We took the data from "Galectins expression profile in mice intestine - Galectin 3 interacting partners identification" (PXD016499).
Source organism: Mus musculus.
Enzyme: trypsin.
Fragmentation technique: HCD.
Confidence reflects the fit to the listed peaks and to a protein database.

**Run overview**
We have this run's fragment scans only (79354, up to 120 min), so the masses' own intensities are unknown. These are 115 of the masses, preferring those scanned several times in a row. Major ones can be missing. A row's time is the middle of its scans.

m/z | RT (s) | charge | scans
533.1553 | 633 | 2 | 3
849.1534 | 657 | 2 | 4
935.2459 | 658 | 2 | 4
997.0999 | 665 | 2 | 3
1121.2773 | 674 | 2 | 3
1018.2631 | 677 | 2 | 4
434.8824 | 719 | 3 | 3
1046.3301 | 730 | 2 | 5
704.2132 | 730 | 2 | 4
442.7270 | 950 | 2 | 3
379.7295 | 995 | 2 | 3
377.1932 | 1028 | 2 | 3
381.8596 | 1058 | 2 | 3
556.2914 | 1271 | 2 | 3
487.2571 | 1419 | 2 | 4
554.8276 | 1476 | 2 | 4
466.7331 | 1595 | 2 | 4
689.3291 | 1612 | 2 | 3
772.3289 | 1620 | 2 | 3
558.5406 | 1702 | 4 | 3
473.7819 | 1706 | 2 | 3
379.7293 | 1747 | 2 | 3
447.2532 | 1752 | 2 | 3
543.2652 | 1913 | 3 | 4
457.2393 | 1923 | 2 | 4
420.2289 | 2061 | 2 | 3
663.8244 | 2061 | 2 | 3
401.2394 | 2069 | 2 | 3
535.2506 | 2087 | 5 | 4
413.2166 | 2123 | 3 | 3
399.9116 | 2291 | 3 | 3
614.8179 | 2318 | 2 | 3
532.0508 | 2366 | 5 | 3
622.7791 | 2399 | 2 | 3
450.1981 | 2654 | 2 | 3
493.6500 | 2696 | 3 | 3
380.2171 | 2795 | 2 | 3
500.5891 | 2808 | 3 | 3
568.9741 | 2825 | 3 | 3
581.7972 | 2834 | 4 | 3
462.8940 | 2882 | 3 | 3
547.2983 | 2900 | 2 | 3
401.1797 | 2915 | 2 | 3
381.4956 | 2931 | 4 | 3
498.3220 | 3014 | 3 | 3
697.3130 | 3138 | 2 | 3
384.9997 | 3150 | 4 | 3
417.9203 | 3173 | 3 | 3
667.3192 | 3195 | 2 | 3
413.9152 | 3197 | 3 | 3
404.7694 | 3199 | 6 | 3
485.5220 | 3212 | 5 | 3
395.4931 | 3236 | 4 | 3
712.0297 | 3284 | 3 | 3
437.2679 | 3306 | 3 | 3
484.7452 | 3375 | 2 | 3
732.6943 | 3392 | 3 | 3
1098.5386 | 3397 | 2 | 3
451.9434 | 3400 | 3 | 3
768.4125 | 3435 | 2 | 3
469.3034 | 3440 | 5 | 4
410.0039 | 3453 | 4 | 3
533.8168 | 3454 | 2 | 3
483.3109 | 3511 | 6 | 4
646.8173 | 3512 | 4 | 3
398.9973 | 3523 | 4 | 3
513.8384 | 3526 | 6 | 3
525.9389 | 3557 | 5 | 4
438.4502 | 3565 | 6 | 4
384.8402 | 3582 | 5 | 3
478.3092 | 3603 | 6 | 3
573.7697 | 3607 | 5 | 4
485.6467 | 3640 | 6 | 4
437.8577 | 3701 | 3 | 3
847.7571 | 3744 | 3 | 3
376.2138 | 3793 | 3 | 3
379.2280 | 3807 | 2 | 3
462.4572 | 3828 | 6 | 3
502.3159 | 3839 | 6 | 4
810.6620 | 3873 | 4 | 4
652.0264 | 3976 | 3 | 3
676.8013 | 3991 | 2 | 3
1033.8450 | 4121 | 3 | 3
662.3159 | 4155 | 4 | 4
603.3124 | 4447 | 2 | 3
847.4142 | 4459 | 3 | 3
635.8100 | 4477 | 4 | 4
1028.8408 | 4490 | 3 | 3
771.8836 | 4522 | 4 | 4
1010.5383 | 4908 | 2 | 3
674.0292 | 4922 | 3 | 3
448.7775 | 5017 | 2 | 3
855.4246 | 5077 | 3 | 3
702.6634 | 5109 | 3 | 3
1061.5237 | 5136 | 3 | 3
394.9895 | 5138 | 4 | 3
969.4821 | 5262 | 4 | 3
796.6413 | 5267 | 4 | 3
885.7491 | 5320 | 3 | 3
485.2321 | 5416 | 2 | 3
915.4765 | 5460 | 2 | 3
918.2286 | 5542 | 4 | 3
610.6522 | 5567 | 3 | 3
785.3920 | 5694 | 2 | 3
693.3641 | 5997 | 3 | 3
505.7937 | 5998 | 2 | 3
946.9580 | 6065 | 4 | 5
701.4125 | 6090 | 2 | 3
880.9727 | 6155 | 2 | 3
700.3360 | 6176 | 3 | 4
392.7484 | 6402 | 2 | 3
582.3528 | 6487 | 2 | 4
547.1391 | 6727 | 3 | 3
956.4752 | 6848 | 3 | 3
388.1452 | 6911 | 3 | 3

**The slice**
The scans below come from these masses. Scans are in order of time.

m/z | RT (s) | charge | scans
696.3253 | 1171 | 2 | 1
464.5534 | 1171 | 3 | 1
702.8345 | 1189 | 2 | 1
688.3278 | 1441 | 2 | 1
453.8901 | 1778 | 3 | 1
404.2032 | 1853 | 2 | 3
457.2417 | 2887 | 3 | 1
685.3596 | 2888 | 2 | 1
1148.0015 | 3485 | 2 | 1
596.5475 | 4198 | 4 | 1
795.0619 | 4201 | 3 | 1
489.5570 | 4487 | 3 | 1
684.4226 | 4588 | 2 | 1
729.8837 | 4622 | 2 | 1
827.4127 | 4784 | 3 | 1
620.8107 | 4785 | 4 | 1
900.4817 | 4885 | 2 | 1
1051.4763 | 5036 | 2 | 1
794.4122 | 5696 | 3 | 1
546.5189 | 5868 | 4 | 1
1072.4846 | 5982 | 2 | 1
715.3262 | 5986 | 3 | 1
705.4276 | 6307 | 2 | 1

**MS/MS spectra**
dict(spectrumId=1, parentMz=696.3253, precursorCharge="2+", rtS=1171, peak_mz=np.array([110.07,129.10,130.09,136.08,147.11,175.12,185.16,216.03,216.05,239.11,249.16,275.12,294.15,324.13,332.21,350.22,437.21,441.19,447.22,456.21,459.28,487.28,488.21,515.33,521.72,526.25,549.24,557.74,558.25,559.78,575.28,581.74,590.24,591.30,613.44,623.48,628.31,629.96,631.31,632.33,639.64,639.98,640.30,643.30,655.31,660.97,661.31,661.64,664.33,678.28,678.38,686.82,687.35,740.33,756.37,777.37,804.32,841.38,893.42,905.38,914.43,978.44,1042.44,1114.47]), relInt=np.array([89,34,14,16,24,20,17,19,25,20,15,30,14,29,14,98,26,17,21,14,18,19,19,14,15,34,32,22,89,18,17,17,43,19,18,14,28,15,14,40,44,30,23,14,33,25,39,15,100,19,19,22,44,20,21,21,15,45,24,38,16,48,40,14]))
Peptide call: IVHHTSFEM[Oxidation]M[Oxidation]K
Estimated confidence: 99%
Assignments: 110.07 is imm H; 129.10 is y1-H2O; 130.09 is y1-NH3; 147.11 is y1; 185.16 is a2; 294.15 is y2; 332.21 is b3-H2O; 350.22 is b3; 441.19 is y3; 459.28 is a4; 487.28 is b4; 521.72 is y8^2; 558.25 is y9-CH4SO^2; 581.74 is y9-NH3^2; 590.24 is y9^2; 664.33 is parent-CH4SO^2; 740.33 is y6-CH4SO; 804.32 is y6; 841.38 is y7-CH4SO; 905.38 is y7; 978.44 is y8-CH4SO; 1042.44 is y8

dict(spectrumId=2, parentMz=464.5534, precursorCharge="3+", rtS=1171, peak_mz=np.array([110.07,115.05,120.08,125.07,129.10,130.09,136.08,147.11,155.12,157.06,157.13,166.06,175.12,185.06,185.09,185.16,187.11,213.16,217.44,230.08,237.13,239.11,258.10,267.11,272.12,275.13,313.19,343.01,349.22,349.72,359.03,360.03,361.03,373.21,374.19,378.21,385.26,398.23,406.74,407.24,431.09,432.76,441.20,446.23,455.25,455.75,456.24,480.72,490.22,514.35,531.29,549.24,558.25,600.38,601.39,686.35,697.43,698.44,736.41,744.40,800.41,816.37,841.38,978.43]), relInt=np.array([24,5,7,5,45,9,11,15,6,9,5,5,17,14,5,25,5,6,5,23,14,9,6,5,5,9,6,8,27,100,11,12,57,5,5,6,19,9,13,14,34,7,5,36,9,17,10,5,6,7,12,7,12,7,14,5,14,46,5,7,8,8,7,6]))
Peptide call: IVHHTSFEM[Oxidation]M[Oxidation]K
Estimated confidence: 60%
Assignments: 110.07 is imm H; 120.08 is imm F; 129.10 is y1-H2O; 130.09 is y1-NH3; 147.11 is y1; 185.16 is a2; 213.16 is b2; 841.38 is y7-CH4SO

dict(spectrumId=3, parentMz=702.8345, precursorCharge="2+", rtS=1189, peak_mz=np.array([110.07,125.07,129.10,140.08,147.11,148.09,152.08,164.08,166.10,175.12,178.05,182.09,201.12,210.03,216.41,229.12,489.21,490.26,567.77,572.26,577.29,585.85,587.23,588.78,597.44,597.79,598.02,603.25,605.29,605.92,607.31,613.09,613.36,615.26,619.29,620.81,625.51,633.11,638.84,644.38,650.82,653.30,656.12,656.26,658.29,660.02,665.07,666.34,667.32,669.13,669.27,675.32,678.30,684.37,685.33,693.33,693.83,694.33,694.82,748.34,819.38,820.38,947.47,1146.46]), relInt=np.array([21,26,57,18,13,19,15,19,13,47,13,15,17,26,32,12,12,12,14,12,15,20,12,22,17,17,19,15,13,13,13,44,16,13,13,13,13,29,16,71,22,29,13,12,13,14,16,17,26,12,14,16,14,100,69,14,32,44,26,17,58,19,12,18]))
Peptide call: VEDNKAEEDTVR
Estimated confidence: 99%
Assignments: 175.12 is y1; 201.12 is a2; 229.12 is b2; 490.26 is y4; 588.78 is y10^2; 653.30 is y11^2; 693.83 is parent-H2O^2; 694.33 is parent-NH3^2; 748.34 is y6; 819.38 is y7; 947.47 is y8

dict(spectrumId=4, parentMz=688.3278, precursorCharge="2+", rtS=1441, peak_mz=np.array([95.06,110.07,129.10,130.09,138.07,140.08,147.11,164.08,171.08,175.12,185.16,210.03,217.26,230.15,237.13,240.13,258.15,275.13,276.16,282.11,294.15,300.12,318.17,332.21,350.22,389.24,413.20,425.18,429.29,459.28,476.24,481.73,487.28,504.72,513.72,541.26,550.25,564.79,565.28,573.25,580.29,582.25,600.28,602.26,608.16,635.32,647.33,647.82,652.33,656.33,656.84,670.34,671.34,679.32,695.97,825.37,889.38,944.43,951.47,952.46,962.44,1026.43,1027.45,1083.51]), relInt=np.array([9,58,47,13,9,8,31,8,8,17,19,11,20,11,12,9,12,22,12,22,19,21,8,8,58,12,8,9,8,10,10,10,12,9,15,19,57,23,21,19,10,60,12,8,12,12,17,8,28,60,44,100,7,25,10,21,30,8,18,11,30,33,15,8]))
Compared with scan 1, this peptide measures about 15.99 Da lighter. Recurring here: that scan's b3, b4, y1 and y2. Moved by the same mass, divided by the ion's charge: that scan's y3 to 425.18, y7 to 889.38, y8 to 1026.43, y8^2 to 513.72, y9^2 to 582.25.
Peptide call: IVHHTSFEMM[Oxidation]K
Estimated confidence: 90%
Competing matches: IVHHTSFEM[Oxidation]MK (confidence 5%)
Same sequence; the site is what is uncertain.
Assignments (top candidate): 110.07 is imm H; 129.10 is y1-H2O; 130.09 is y1-NH3; 147.11 is y1; 185.16 is a2; 230.15 is y2-CH4SO; 294.15 is y2; 332.21 is b3-H2O; 350.22 is b3; 425.18 is y3; 459.28 is a4; 476.24 is b8^2; 487.28 is b4; 504.72 is y8-H2O^2; 513.72 is y8^2; 550.25 is y9-CH4SO^2; 582.25 is y9^2; 656.33 is parent-CH4SO^2; 679.32 is parent-H2O^2; 825.37 is y7-CH4SO; 889.38 is y7; 951.47 is b8; 962.44 is y8-CH4SO; 1026.43 is y8

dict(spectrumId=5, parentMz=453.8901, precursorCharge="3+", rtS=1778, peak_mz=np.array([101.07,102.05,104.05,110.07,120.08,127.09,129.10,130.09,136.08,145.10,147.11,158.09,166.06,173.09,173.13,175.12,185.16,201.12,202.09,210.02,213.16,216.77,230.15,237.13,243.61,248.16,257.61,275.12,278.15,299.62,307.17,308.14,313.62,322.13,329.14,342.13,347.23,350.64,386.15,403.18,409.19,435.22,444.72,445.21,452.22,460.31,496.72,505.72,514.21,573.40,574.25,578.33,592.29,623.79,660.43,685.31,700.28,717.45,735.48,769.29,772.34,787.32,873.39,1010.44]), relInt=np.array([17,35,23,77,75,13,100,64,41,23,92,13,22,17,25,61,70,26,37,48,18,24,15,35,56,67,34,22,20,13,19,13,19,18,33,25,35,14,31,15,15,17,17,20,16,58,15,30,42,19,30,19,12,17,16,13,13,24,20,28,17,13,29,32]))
Relative to scan 4, this peptide measures about 15.99 Da lighter. The peaks in common include that scan's y1. Shifted by that mass, divided by the ion's charge: scan 4's y2 to 278.15, y3 to 409.19, y7 to 873.39, y8 to 1010.44, y8^2 to 505.72.
Peptide call: IVHHTSFEMMK
Estimated confidence: 99%
Assignments: 102.05 is imm E; 104.05 is imm M; 110.07 is imm H; 120.08 is imm F; 129.10 is y1-H2O; 130.09 is y1-NH3; 147.11 is y1; 185.16 is a2; 213.16 is b2; 278.15 is y2; 409.19 is y3; 496.72 is y8-H2O^2; 505.72 is y8^2; 574.25 is y9^2; 623.79 is y10^2; 685.31 is y5; 772.34 is y6; 873.39 is y7; 1010.44 is y8

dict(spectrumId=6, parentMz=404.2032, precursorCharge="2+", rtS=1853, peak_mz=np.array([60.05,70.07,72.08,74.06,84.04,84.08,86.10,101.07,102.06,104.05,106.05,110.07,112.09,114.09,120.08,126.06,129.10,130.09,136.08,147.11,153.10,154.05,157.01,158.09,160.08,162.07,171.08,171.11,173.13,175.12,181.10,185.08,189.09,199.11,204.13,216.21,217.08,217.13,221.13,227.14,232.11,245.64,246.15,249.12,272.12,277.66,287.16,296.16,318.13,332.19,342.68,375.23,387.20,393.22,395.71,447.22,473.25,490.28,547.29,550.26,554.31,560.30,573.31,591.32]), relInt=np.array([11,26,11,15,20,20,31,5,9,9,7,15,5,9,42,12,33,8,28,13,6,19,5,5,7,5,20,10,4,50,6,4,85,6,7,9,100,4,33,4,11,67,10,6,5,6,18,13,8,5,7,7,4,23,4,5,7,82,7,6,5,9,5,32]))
Peptide call: SETPFAR
Estimated confidence: 95%
Assignments: 60.05 is a1; 70.07 is imm P; 74.06 is imm T; 84.04 is imm E-H2O; 102.06 is imm E; 112.09 is imm R-NH3; 120.08 is imm F; 158.09 is y1-NH3; 171.11 is int TP-CO; 175.12 is y1; 181.10 is int TP-H2O; 189.09 is a2; 199.11 is int TP; 217.08 is b2; 245.64 is y4^2; 246.15 is y2; 287.16 is y5-H2O^2; 296.16 is y5^2; 318.13 is b3; 393.22 is y3; 473.25 is y4-NH3; 490.28 is y4; 573.31 is y5-H2O; 591.32 is y5

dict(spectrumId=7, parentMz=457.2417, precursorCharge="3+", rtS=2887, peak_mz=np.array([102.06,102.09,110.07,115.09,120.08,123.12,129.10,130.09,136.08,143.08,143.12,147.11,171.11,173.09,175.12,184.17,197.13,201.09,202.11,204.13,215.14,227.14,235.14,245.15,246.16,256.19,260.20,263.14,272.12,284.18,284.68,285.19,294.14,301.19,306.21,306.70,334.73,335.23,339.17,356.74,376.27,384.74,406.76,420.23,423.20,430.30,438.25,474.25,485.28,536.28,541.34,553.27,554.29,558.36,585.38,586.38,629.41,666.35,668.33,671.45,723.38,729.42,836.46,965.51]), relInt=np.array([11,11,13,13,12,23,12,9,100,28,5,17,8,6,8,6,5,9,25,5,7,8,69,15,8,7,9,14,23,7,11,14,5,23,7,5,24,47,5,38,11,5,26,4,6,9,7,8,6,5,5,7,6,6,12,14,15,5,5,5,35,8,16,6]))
Peptide call: YVAAELGLDHPGK
Estimated confidence: 99%
Assignments: 102.06 is imm E; 110.07 is imm H; 129.10 is y1-H2O; 130.09 is y1-NH3; 136.08 is imm Y; 147.11 is y1; 204.13 is y2; 235.14 is a2; 263.14 is b2; 272.12 is int AAE; 301.19 is y3; 420.23 is y4-H2O; 423.20 is int GLDH; 438.25 is y4; 474.25 is y9-H2O^2; 553.27 is y5; 554.29 is y11^2; 666.35 is y6; 723.38 is y7; 836.46 is y8; 965.51 is y9

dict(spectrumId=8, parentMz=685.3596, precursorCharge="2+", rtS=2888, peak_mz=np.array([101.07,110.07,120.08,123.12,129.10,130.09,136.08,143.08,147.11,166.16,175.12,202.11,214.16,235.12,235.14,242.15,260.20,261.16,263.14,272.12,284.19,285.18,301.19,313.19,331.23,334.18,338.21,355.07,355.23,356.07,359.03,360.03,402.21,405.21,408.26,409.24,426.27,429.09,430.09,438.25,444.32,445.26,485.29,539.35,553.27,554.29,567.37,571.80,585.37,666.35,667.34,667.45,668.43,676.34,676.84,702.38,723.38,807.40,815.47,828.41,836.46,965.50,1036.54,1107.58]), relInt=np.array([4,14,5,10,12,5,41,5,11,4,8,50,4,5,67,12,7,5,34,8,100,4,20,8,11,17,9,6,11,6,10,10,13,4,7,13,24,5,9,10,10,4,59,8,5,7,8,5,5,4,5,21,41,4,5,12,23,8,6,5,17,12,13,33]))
The same neutral mass as scan 7, in a different charge state and at about the same time. Shared peaks include that scan's y3, y4, y5, y6, y7, y8, y9 and y11^2.
Peptide call: YVAAELGLDHPGK
Estimated confidence: 99%
Assignments: 110.07 is imm H; 129.10 is y1-H2O; 130.09 is y1-NH3; 136.08 is imm Y; 147.11 is y1; 235.14 is a2; 242.15 is int VAA; 263.14 is b2; 272.12 is int AAE; 301.19 is y3; 334.18 is b3; 405.21 is b4; 438.25 is y4; 553.27 is y5; 554.29 is y11^2; 666.35 is y6; 676.84 is parent-NH3^2; 723.38 is y7; 836.46 is y8; 965.50 is y9; 1036.54 is y10; 1107.58 is y11

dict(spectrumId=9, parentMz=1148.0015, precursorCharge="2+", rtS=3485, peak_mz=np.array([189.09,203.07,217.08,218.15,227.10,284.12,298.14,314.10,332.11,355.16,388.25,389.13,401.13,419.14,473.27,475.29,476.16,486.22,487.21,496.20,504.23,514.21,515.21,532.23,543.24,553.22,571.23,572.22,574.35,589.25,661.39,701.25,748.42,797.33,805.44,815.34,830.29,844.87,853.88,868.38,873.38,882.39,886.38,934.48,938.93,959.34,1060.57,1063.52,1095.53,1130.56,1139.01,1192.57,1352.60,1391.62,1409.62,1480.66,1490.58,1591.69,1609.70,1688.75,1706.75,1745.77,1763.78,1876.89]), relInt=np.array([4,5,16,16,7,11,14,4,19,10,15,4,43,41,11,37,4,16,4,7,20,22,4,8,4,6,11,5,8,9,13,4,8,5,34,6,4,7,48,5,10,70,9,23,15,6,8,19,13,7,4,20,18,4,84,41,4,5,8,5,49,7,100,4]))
Peptide call: SEDSIGPEAGC[Carbamidomethyl]EEEGSSVSGLAK
Estimated confidence: 99%
Assignments: 189.09 is a2; 203.07 is int DS; 217.08 is b2; 218.15 is y2; 227.10 is int PE; 284.12 is int GPE; 298.14 is int PEA; 314.10 is b3-H2O; 332.11 is b3; 355.16 is int GPEA; 388.25 is y4; 401.13 is b4-H2O; 419.14 is b4; 475.29 is y5; 504.23 is a5; 514.21 is b5-H2O; 532.23 is b5; 571.23 is b6-H2O; 574.35 is y6; 589.25 is b6; 661.39 is y7; 748.42 is y8; 797.33 is b8-H2O; 805.44 is y9; 815.34 is b8; 844.87 is y17-H2O^2; 853.88 is y17^2; 873.38 is y18-H2O^2; 882.39 is y18^2; 886.38 is b9; 934.48 is y10; 938.93 is y19^2; 1063.52 is y11; 1192.57 is y12; 1352.60 is y13; 1391.62 is y14-H2O; 1409.62 is y14; 1480.66 is y15; 1591.69 is y16-H2O; 1609.70 is y16; 1688.75 is y17-H2O; 1706.75 is y17; 1745.77 is y18-H2O; 1763.78 is y18

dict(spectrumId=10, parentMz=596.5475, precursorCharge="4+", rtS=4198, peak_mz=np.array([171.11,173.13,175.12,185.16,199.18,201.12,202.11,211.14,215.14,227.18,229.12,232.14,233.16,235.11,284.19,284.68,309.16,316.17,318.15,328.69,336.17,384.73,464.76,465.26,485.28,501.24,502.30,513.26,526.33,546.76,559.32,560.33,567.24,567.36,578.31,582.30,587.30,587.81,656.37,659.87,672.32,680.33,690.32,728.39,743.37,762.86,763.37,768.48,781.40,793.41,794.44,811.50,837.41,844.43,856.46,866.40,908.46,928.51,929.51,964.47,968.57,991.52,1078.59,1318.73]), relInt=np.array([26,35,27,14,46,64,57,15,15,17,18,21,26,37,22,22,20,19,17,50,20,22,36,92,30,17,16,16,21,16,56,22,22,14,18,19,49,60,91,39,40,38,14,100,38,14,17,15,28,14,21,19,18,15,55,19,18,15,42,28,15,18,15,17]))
Peptide call: DSPLEHHLYVTSYANPGEVVR
Estimated confidence: 90%
Assignments: 175.12 is y1; 328.69 is y6^2; 502.30 is y4; 546.76 is b9^2; 559.32 is y5; 656.37 is y6; 762.86 is b13-H2O^2

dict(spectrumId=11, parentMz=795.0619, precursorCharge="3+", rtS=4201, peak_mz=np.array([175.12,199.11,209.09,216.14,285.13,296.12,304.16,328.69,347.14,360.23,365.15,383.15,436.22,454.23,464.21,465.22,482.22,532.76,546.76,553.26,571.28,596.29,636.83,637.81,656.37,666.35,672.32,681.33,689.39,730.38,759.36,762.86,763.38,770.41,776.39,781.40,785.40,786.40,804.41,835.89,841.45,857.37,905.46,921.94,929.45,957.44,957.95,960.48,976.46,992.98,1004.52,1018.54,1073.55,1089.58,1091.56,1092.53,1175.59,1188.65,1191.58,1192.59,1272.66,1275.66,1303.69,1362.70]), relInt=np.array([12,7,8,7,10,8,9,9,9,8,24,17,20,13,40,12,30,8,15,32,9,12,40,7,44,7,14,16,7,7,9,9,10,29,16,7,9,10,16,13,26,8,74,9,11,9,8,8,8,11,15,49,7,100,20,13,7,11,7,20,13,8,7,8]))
Same neutral mass as scan 10, at another charge and at about the same time. Recurring here: scan 10's b9^2, y1, y6 and y6^2.
Peptide call: DSPLEHHLYVTSYANPGEVVR
Estimated confidence: 90%
Assignments: 175.12 is y1; 328.69 is y6^2; 465.22 is b8^2; 546.76 is b9^2; 596.29 is b10^2; 637.81 is b11-H2O^2; 656.37 is y6; 681.33 is b12-H2O^2; 762.86 is b13-H2O^2; 770.41 is y7; 841.45 is y8; 929.45 is b8; 1004.52 is y9; 1073.55 is y10-H2O; 1091.56 is y10; 1191.58 is b10; 1192.59 is y11

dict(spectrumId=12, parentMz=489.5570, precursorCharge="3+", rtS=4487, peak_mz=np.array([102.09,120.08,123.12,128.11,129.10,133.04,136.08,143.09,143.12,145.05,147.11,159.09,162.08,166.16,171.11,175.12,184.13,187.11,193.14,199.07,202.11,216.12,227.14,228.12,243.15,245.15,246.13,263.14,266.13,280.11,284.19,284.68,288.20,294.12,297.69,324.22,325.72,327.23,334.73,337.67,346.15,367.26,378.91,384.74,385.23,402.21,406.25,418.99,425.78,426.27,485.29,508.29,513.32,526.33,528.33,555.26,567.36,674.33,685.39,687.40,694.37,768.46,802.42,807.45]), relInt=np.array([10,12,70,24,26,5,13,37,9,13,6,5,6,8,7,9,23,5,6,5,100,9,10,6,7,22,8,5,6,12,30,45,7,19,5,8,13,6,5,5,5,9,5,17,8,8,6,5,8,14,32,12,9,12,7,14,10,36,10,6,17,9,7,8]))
Peptide call: no peptide assigned

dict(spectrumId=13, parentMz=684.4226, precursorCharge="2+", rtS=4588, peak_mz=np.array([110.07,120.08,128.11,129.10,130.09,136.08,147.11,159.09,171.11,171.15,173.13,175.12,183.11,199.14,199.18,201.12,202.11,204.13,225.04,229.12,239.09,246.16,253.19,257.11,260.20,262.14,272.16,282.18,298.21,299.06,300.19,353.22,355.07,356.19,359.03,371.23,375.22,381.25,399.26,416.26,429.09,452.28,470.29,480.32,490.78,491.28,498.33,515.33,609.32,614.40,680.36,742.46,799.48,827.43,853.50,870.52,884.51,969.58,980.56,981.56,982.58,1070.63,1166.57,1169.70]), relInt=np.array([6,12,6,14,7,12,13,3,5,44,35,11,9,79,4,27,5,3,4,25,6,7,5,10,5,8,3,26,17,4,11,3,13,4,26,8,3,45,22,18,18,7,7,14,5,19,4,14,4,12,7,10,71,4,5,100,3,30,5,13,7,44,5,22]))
Peptide call: VVVTVAGQVVGLAR
Estimated confidence: 99%
Assignments: 171.11 is int VA; 171.15 is a2; 173.13 is int VT-CO; 175.12 is y1; 183.11 is int VT-H2O; 199.14 is b2; 201.12 is int VT; 246.16 is y2; 282.18 is int VVT-H2O; 298.21 is b3; 300.19 is int VVT; 356.19 is int VAGQ; 371.23 is int VTVA; 381.25 is b4-H2O; 399.26 is b4; 416.26 is y4; 480.32 is b5-H2O; 498.33 is b5; 515.33 is y5; 614.40 is y6; 742.46 is y7; 799.48 is y8; 870.52 is y9; 969.58 is y10; 1070.63 is y11; 1169.70 is y12

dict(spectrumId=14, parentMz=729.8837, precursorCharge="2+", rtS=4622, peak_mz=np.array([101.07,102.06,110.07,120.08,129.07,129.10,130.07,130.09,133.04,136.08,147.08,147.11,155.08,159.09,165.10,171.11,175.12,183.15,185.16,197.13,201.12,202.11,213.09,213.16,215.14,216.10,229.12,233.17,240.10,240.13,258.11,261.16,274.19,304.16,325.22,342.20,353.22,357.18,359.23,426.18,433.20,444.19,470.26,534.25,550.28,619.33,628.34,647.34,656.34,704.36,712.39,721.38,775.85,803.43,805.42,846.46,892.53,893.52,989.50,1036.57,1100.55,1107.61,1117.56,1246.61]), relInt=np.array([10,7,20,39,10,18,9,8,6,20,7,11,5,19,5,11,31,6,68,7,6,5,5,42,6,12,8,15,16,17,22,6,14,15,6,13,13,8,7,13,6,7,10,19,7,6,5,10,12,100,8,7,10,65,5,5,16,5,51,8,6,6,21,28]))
Peptide call: LVEQWVGLTEER
Estimated confidence: 99%
Assignments: 101.07 is imm Q; 102.06 is imm E; 159.09 is imm W; 171.11 is int GL; 175.12 is y1; 185.16 is a2; 197.13 is int LT-H2O; 201.12 is int VE-CO; 213.16 is b2; 215.14 is int LT; 229.12 is int VE; 240.10 is int EQ-H2O; 258.11 is int EQ; 304.16 is y2; 342.20 is b3; 357.18 is int VEQ; 426.18 is int EQW-H2O; 433.20 is y3; 444.19 is int EQW; 470.26 is b4; 534.25 is y4; 550.28 is y9-H2O^2; 628.34 is a5; 647.34 is y5; 656.34 is b5; 704.36 is y6; 803.43 is y7; 989.50 is y8; 1100.55 is y9-NH3; 1117.56 is y9; 1246.61 is y10

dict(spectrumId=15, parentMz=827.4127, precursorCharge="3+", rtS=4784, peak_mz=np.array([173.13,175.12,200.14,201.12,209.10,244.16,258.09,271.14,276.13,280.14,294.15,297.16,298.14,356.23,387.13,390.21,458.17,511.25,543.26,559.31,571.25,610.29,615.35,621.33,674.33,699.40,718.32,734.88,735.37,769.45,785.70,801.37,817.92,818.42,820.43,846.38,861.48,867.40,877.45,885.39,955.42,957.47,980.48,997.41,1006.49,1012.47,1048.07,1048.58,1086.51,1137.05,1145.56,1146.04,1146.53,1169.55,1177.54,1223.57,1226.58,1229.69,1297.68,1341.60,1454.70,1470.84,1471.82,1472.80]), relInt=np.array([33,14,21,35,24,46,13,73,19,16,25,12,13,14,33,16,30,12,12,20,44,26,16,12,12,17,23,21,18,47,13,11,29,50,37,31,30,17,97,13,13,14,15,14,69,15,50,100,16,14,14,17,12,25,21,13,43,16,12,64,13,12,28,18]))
Peptide call: AHALSDESWGLVESHPYLALER
Estimated confidence: 60%
Assignments: 175.12 is y1; 209.10 is b2; 280.14 is b3; 801.37 is b15-H2O^2; 861.48 is y7
Probably mixed in: SLIDGYEGPLGYSQR [z=2] - 201.12 is b2; 390.21 is y3; 610.29 is y5; 820.43 is y7; 877.45 is y8; 1006.49 is y9; 1169.55 is y10; 1226.58 is y11; 1341.60 is y12

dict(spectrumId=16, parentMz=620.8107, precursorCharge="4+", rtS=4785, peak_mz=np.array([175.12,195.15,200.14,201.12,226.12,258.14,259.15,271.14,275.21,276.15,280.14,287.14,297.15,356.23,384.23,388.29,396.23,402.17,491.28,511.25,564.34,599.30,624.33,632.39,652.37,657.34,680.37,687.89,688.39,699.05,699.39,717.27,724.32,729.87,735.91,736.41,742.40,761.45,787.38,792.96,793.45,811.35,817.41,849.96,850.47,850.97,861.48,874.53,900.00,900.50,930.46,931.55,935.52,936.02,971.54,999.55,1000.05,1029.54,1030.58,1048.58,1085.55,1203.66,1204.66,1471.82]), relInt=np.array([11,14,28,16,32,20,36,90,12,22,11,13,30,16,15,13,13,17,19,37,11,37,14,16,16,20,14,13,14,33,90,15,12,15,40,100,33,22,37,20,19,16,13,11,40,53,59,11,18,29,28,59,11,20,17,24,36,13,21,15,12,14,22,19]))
Peptide call: AHALSDESWGLVESHPYLALER
Estimated confidence: 90%
Assignments: 175.12 is y1; 280.14 is b3; 599.30 is y10-NH3^2; 657.34 is y11^2; 724.32 is b7; 742.40 is y13^2; 811.35 is b8; 861.48 is y7; 1085.55 is y9

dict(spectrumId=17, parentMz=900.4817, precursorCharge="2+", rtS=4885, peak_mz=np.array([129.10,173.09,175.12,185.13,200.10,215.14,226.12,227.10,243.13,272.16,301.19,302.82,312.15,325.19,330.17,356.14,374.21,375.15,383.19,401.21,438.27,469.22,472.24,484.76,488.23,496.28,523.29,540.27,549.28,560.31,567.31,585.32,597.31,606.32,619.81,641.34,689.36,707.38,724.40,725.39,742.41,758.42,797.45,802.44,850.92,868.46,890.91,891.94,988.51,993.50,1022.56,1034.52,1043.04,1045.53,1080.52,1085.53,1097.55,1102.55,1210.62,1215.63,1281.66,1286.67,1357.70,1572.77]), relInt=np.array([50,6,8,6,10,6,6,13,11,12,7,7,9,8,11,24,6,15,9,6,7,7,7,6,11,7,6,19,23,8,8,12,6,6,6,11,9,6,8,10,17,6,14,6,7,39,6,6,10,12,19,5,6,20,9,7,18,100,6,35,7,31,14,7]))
Peptide call: LESLAAIGGGELESVQAR
Estimated confidence: 99%
Assignments: 175.12 is y1; 215.14 is a2; 243.13 is b2; 272.16 is int SLA; 312.15 is b3-H2O; 330.17 is b3; 374.21 is y3; 401.21 is int ESLA; 496.28 is b5-H2O; 560.31 is y5; 567.31 is b6-H2O; 585.32 is b6; 689.36 is y6; 802.44 is y7; 988.51 is y9; 1045.53 is y10; 1085.53 is y11-NH3; 1102.55 is y11; 1215.63 is y12; 1286.67 is y13; 1357.70 is y14

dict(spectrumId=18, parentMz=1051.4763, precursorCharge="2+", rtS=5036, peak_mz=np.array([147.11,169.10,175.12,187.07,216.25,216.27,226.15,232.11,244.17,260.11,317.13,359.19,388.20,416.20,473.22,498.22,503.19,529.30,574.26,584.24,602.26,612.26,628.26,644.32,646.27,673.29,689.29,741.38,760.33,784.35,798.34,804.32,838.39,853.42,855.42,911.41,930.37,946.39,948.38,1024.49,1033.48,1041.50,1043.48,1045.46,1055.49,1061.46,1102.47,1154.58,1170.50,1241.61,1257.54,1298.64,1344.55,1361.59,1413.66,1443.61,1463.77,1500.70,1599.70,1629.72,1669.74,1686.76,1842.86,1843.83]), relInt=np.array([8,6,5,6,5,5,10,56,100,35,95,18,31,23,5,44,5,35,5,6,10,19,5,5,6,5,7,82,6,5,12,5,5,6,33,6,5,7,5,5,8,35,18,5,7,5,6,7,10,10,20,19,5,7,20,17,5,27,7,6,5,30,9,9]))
Peptide call: C[Carbamidomethyl]VGVGESDGSIWNPDGIDPK
Estimated confidence: 99%
Assignments: 147.11 is y1; 187.07 is int GE; 226.15 is y2-H2O; 232.11 is a2; 244.17 is y2; 260.11 is b2; 317.13 is b3; 359.19 is y3; 388.20 is a4; 416.20 is b4; 473.22 is b5; 498.22 is int PDGID; 529.30 is y5; 584.24 is b6-H2O; 602.26 is b6; 644.32 is y6; 689.29 is b7; 741.38 is y7; 804.32 is b8; 838.39 is y8-NH3; 855.42 is y8; 930.37 is b10-H2O; 948.38 is b10; 1041.50 is y9; 1061.46 is b11; 1154.58 is y10; 1241.61 is y11; 1298.64 is y12; 1344.55 is b13-NH3; 1361.59 is b13; 1413.66 is y13; 1500.70 is y14; 1669.74 is y16-NH3; 1686.76 is y16; 1842.86 is y18

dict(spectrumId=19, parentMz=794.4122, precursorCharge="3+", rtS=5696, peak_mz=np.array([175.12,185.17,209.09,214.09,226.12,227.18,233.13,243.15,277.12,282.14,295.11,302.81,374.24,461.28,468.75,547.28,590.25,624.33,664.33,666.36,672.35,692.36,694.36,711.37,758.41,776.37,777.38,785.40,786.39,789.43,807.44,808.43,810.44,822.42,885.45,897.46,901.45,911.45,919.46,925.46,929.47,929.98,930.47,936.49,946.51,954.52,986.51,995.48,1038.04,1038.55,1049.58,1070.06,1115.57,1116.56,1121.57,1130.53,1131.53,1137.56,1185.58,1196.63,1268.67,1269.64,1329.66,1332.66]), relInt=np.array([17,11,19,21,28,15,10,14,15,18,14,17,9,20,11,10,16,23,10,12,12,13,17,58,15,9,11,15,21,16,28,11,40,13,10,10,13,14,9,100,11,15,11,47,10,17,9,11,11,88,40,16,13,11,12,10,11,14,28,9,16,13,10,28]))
Peptide call: NKPPSPPAFIFM[Oxidation]IDVSYSNIK
Estimated confidence: 99%
Assignments: 226.12 is b2-NH3; 243.15 is b2; 282.14 is int PPS; 295.11 is int FM[Oxidation]; 374.24 is y3; 461.28 is y4; 468.75 is b9^2; 547.28 is int PPSPPA; 624.33 is y5; 672.35 is b12^2; 711.37 is y6; 786.39 is b14^2; 789.43 is b8; 810.44 is y7; 919.46 is b9-NH3; 925.46 is y8; 929.47 is y16^2; 929.98 is y16^2 isotope; 936.49 is b9; 995.48 is b18-H2O^2; 1038.55 is y9; 1049.58 is b10; 1070.06 is y19^2; 1185.58 is y10; 1196.63 is b11; 1332.66 is y11

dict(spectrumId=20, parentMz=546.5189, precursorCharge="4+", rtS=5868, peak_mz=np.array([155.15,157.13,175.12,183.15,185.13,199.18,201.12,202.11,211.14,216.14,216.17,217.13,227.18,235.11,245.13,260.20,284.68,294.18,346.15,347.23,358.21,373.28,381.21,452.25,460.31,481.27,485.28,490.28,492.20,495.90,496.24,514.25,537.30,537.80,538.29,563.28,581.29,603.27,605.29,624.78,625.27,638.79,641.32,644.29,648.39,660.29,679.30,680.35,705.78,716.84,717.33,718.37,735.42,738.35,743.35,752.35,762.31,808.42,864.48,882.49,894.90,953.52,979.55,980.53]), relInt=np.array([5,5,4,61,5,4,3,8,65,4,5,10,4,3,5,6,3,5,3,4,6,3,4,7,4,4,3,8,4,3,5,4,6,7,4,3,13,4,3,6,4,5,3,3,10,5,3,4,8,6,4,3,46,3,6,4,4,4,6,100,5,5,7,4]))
Peptide call: LAPITSDPTEAAAVGAVEASFK and a calcium ion in place of two protons (+37.947 Da), position not fixed by the fragments
Estimated confidence: 40%
Assignments: 157.13 is a2; 185.13 is b2; 294.18 is y2; 381.21 is y3; 452.25 is y4; 563.28 is y5-H2O; 581.29 is y5; 644.29 is y13^2; 680.35 is y6; 743.35 is y15^2; 808.42 is y8; 894.90 is y18^2

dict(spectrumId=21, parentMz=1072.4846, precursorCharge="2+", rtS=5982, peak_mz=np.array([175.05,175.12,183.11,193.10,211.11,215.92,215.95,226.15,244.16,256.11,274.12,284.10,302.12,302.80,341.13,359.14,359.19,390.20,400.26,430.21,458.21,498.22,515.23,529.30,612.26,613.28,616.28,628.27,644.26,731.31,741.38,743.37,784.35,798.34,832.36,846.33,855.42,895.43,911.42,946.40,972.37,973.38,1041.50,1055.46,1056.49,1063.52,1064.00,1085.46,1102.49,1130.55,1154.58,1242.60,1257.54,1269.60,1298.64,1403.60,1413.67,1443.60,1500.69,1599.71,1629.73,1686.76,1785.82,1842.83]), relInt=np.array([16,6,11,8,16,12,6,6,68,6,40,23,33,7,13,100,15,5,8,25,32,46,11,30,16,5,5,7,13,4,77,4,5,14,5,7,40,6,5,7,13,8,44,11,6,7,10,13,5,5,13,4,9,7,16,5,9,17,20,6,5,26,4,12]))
Relative to scan 18, the neutral mass is about 42.02 Da heavier. Recurring here: that scan's y8, y9, y10, y12, y13, y14, y16 and y18. Moved by the same mass: that scan's b2 to 302.12, b3 to 359.14, b4 to 458.21, b5 to 515.23, b7 to 731.31.
Peptide call: [Acetyl]-C[Carbamidomethyl]VGVGESDGSIWNPDGIDPK
Estimated confidence: 75%
Assignments: 175.05 is a1; 226.15 is y2-H2O; 244.16 is y2; 274.12 is a2; 284.10 is b2-H2O; 302.12 is b2; 341.13 is b3-H2O; 359.14 is b3; 359.19 is y3; 430.21 is a4; 458.21 is b4; 498.22 is int PDGID; 515.23 is b5; 529.30 is y5; 731.31 is b7; 741.38 is y7; 846.33 is b8; 855.42 is y8; 972.37 is b10-H2O; 1041.50 is y9; 1085.46 is b11-H2O; 1154.58 is y10; 1298.64 is y12; 1403.60 is b13; 1413.67 is y13; 1500.69 is y14; 1629.73 is y15; 1686.76 is y16; 1785.82 is y17; 1842.83 is y18

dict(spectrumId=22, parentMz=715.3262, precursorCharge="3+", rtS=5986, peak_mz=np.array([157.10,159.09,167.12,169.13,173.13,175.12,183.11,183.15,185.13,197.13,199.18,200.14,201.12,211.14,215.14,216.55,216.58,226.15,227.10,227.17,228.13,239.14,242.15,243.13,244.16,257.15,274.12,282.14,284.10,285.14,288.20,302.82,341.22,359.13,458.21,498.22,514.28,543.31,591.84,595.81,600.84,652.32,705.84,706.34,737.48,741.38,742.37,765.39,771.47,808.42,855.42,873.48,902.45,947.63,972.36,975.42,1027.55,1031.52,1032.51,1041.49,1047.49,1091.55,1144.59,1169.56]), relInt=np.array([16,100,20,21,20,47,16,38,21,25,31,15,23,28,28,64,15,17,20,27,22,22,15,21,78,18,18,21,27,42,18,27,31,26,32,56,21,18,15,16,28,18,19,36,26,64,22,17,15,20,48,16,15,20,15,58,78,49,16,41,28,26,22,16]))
Peptide call: [Acetyl]-C[Carbamidomethyl]VGVGESDGSIWNPDGIDPK
Estimated confidence: 35%
Assignments: 159.09 is imm W; 226.15 is y2-H2O; 244.16 is y2; 274.12 is a2; 284.10 is b2-H2O; 359.13 is b3; 458.21 is b4; 498.22 is int PDGID; 741.38 is y7; 855.42 is y8; 972.36 is b10-H2O; 1041.49 is y9

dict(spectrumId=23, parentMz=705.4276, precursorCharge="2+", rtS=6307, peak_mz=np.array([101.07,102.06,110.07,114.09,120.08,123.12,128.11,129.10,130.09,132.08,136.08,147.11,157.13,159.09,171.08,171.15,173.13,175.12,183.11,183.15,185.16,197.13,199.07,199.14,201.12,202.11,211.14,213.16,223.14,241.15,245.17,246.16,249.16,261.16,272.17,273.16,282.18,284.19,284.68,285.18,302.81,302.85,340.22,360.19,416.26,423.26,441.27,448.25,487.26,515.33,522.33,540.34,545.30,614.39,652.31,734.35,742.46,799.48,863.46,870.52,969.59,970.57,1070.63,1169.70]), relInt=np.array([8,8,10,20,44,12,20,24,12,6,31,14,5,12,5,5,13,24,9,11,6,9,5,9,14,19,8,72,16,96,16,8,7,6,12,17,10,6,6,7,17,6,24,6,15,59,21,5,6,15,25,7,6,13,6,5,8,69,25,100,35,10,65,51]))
Relative to scan 13, the neutral mass is about 42.01 Da heavier. Recurring here: that scan's y5, y6, y7, y8, y9, y10, y11 and y12. Shifted by that mass: that scan's b2 to 241.15, b3 to 340.22, b4 to 441.27, b5 to 540.34.
Peptide call: [Acetyl]-VVVTVAGQVVGLAR
Estimated confidence: 85%
Assignments: 101.07 is imm Q; 114.09 is a1; 171.15 is int VV-CO; 173.13 is int VT-CO; 175.12 is y1; 183.11 is int VT-H2O; 199.14 is int VV; 201.12 is int VT; 213.16 is a2; 223.14 is b2-H2O; 241.15 is b2; 246.16 is y2; 340.22 is b3; 416.26 is y4; 423.26 is b4-H2O; 441.27 is b4; 515.33 is y5; 522.33 is b5-H2O; 540.34 is b5; 614.39 is y6; 742.46 is y7; 799.48 is y8; 870.52 is y9; 969.59 is y10; 1070.63 is y11; 1169.70 is y12

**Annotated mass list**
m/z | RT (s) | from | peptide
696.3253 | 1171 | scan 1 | IVHHTSFEM[Oxidation]M[Oxidation]K
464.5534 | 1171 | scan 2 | IVHHTSFEM[Oxidation]M[Oxidation]K (uncertain)
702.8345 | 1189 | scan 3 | VEDNKAEEDTVR
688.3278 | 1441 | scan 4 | IVHHTSFEMM[Oxidation]K (site uncertain)
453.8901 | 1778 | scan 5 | IVHHTSFEMMK
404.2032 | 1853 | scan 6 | SETPFAR
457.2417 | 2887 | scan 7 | YVAAELGLDHPGK
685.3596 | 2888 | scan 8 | YVAAELGLDHPGK
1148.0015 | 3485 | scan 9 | SEDSIGPEAGC[Carbamidomethyl]EEEGSSVSGLAK
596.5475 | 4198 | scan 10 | DSPLEHHLYVTSYANPGEVVR
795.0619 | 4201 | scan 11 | DSPLEHHLYVTSYANPGEVVR
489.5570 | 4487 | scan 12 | unlabelled
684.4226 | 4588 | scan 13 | VVVTVAGQVVGLAR
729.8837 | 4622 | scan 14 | LVEQWVGLTEER
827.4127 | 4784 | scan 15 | AHALSDESWGLVESHPYLALER (uncertain)
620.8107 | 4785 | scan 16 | AHALSDESWGLVESHPYLALER
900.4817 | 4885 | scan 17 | LESLAAIGGGELESVQAR
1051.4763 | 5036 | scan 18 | C[Carbamidomethyl]VGVGESDGSIWNPDGIDPK
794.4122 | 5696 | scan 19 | NKPPSPPAFIFM[Oxidation]IDVSYSNIK
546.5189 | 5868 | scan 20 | LAPITSDPTEAAAVGAVEASFK plus a calcium ion in place of two protons (+37.947 Da), site not determined (only a guess)
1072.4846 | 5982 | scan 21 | [Acetyl]-C[Carbamidomethyl]VGVGESDGSIWNPDGIDPK (uncertain)
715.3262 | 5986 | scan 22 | [Acetyl]-C[Carbamidomethyl]VGVGESDGSIWNPDGIDPK (only a guess)
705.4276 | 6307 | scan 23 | [Acetyl]-VVVTVAGQVVGLAR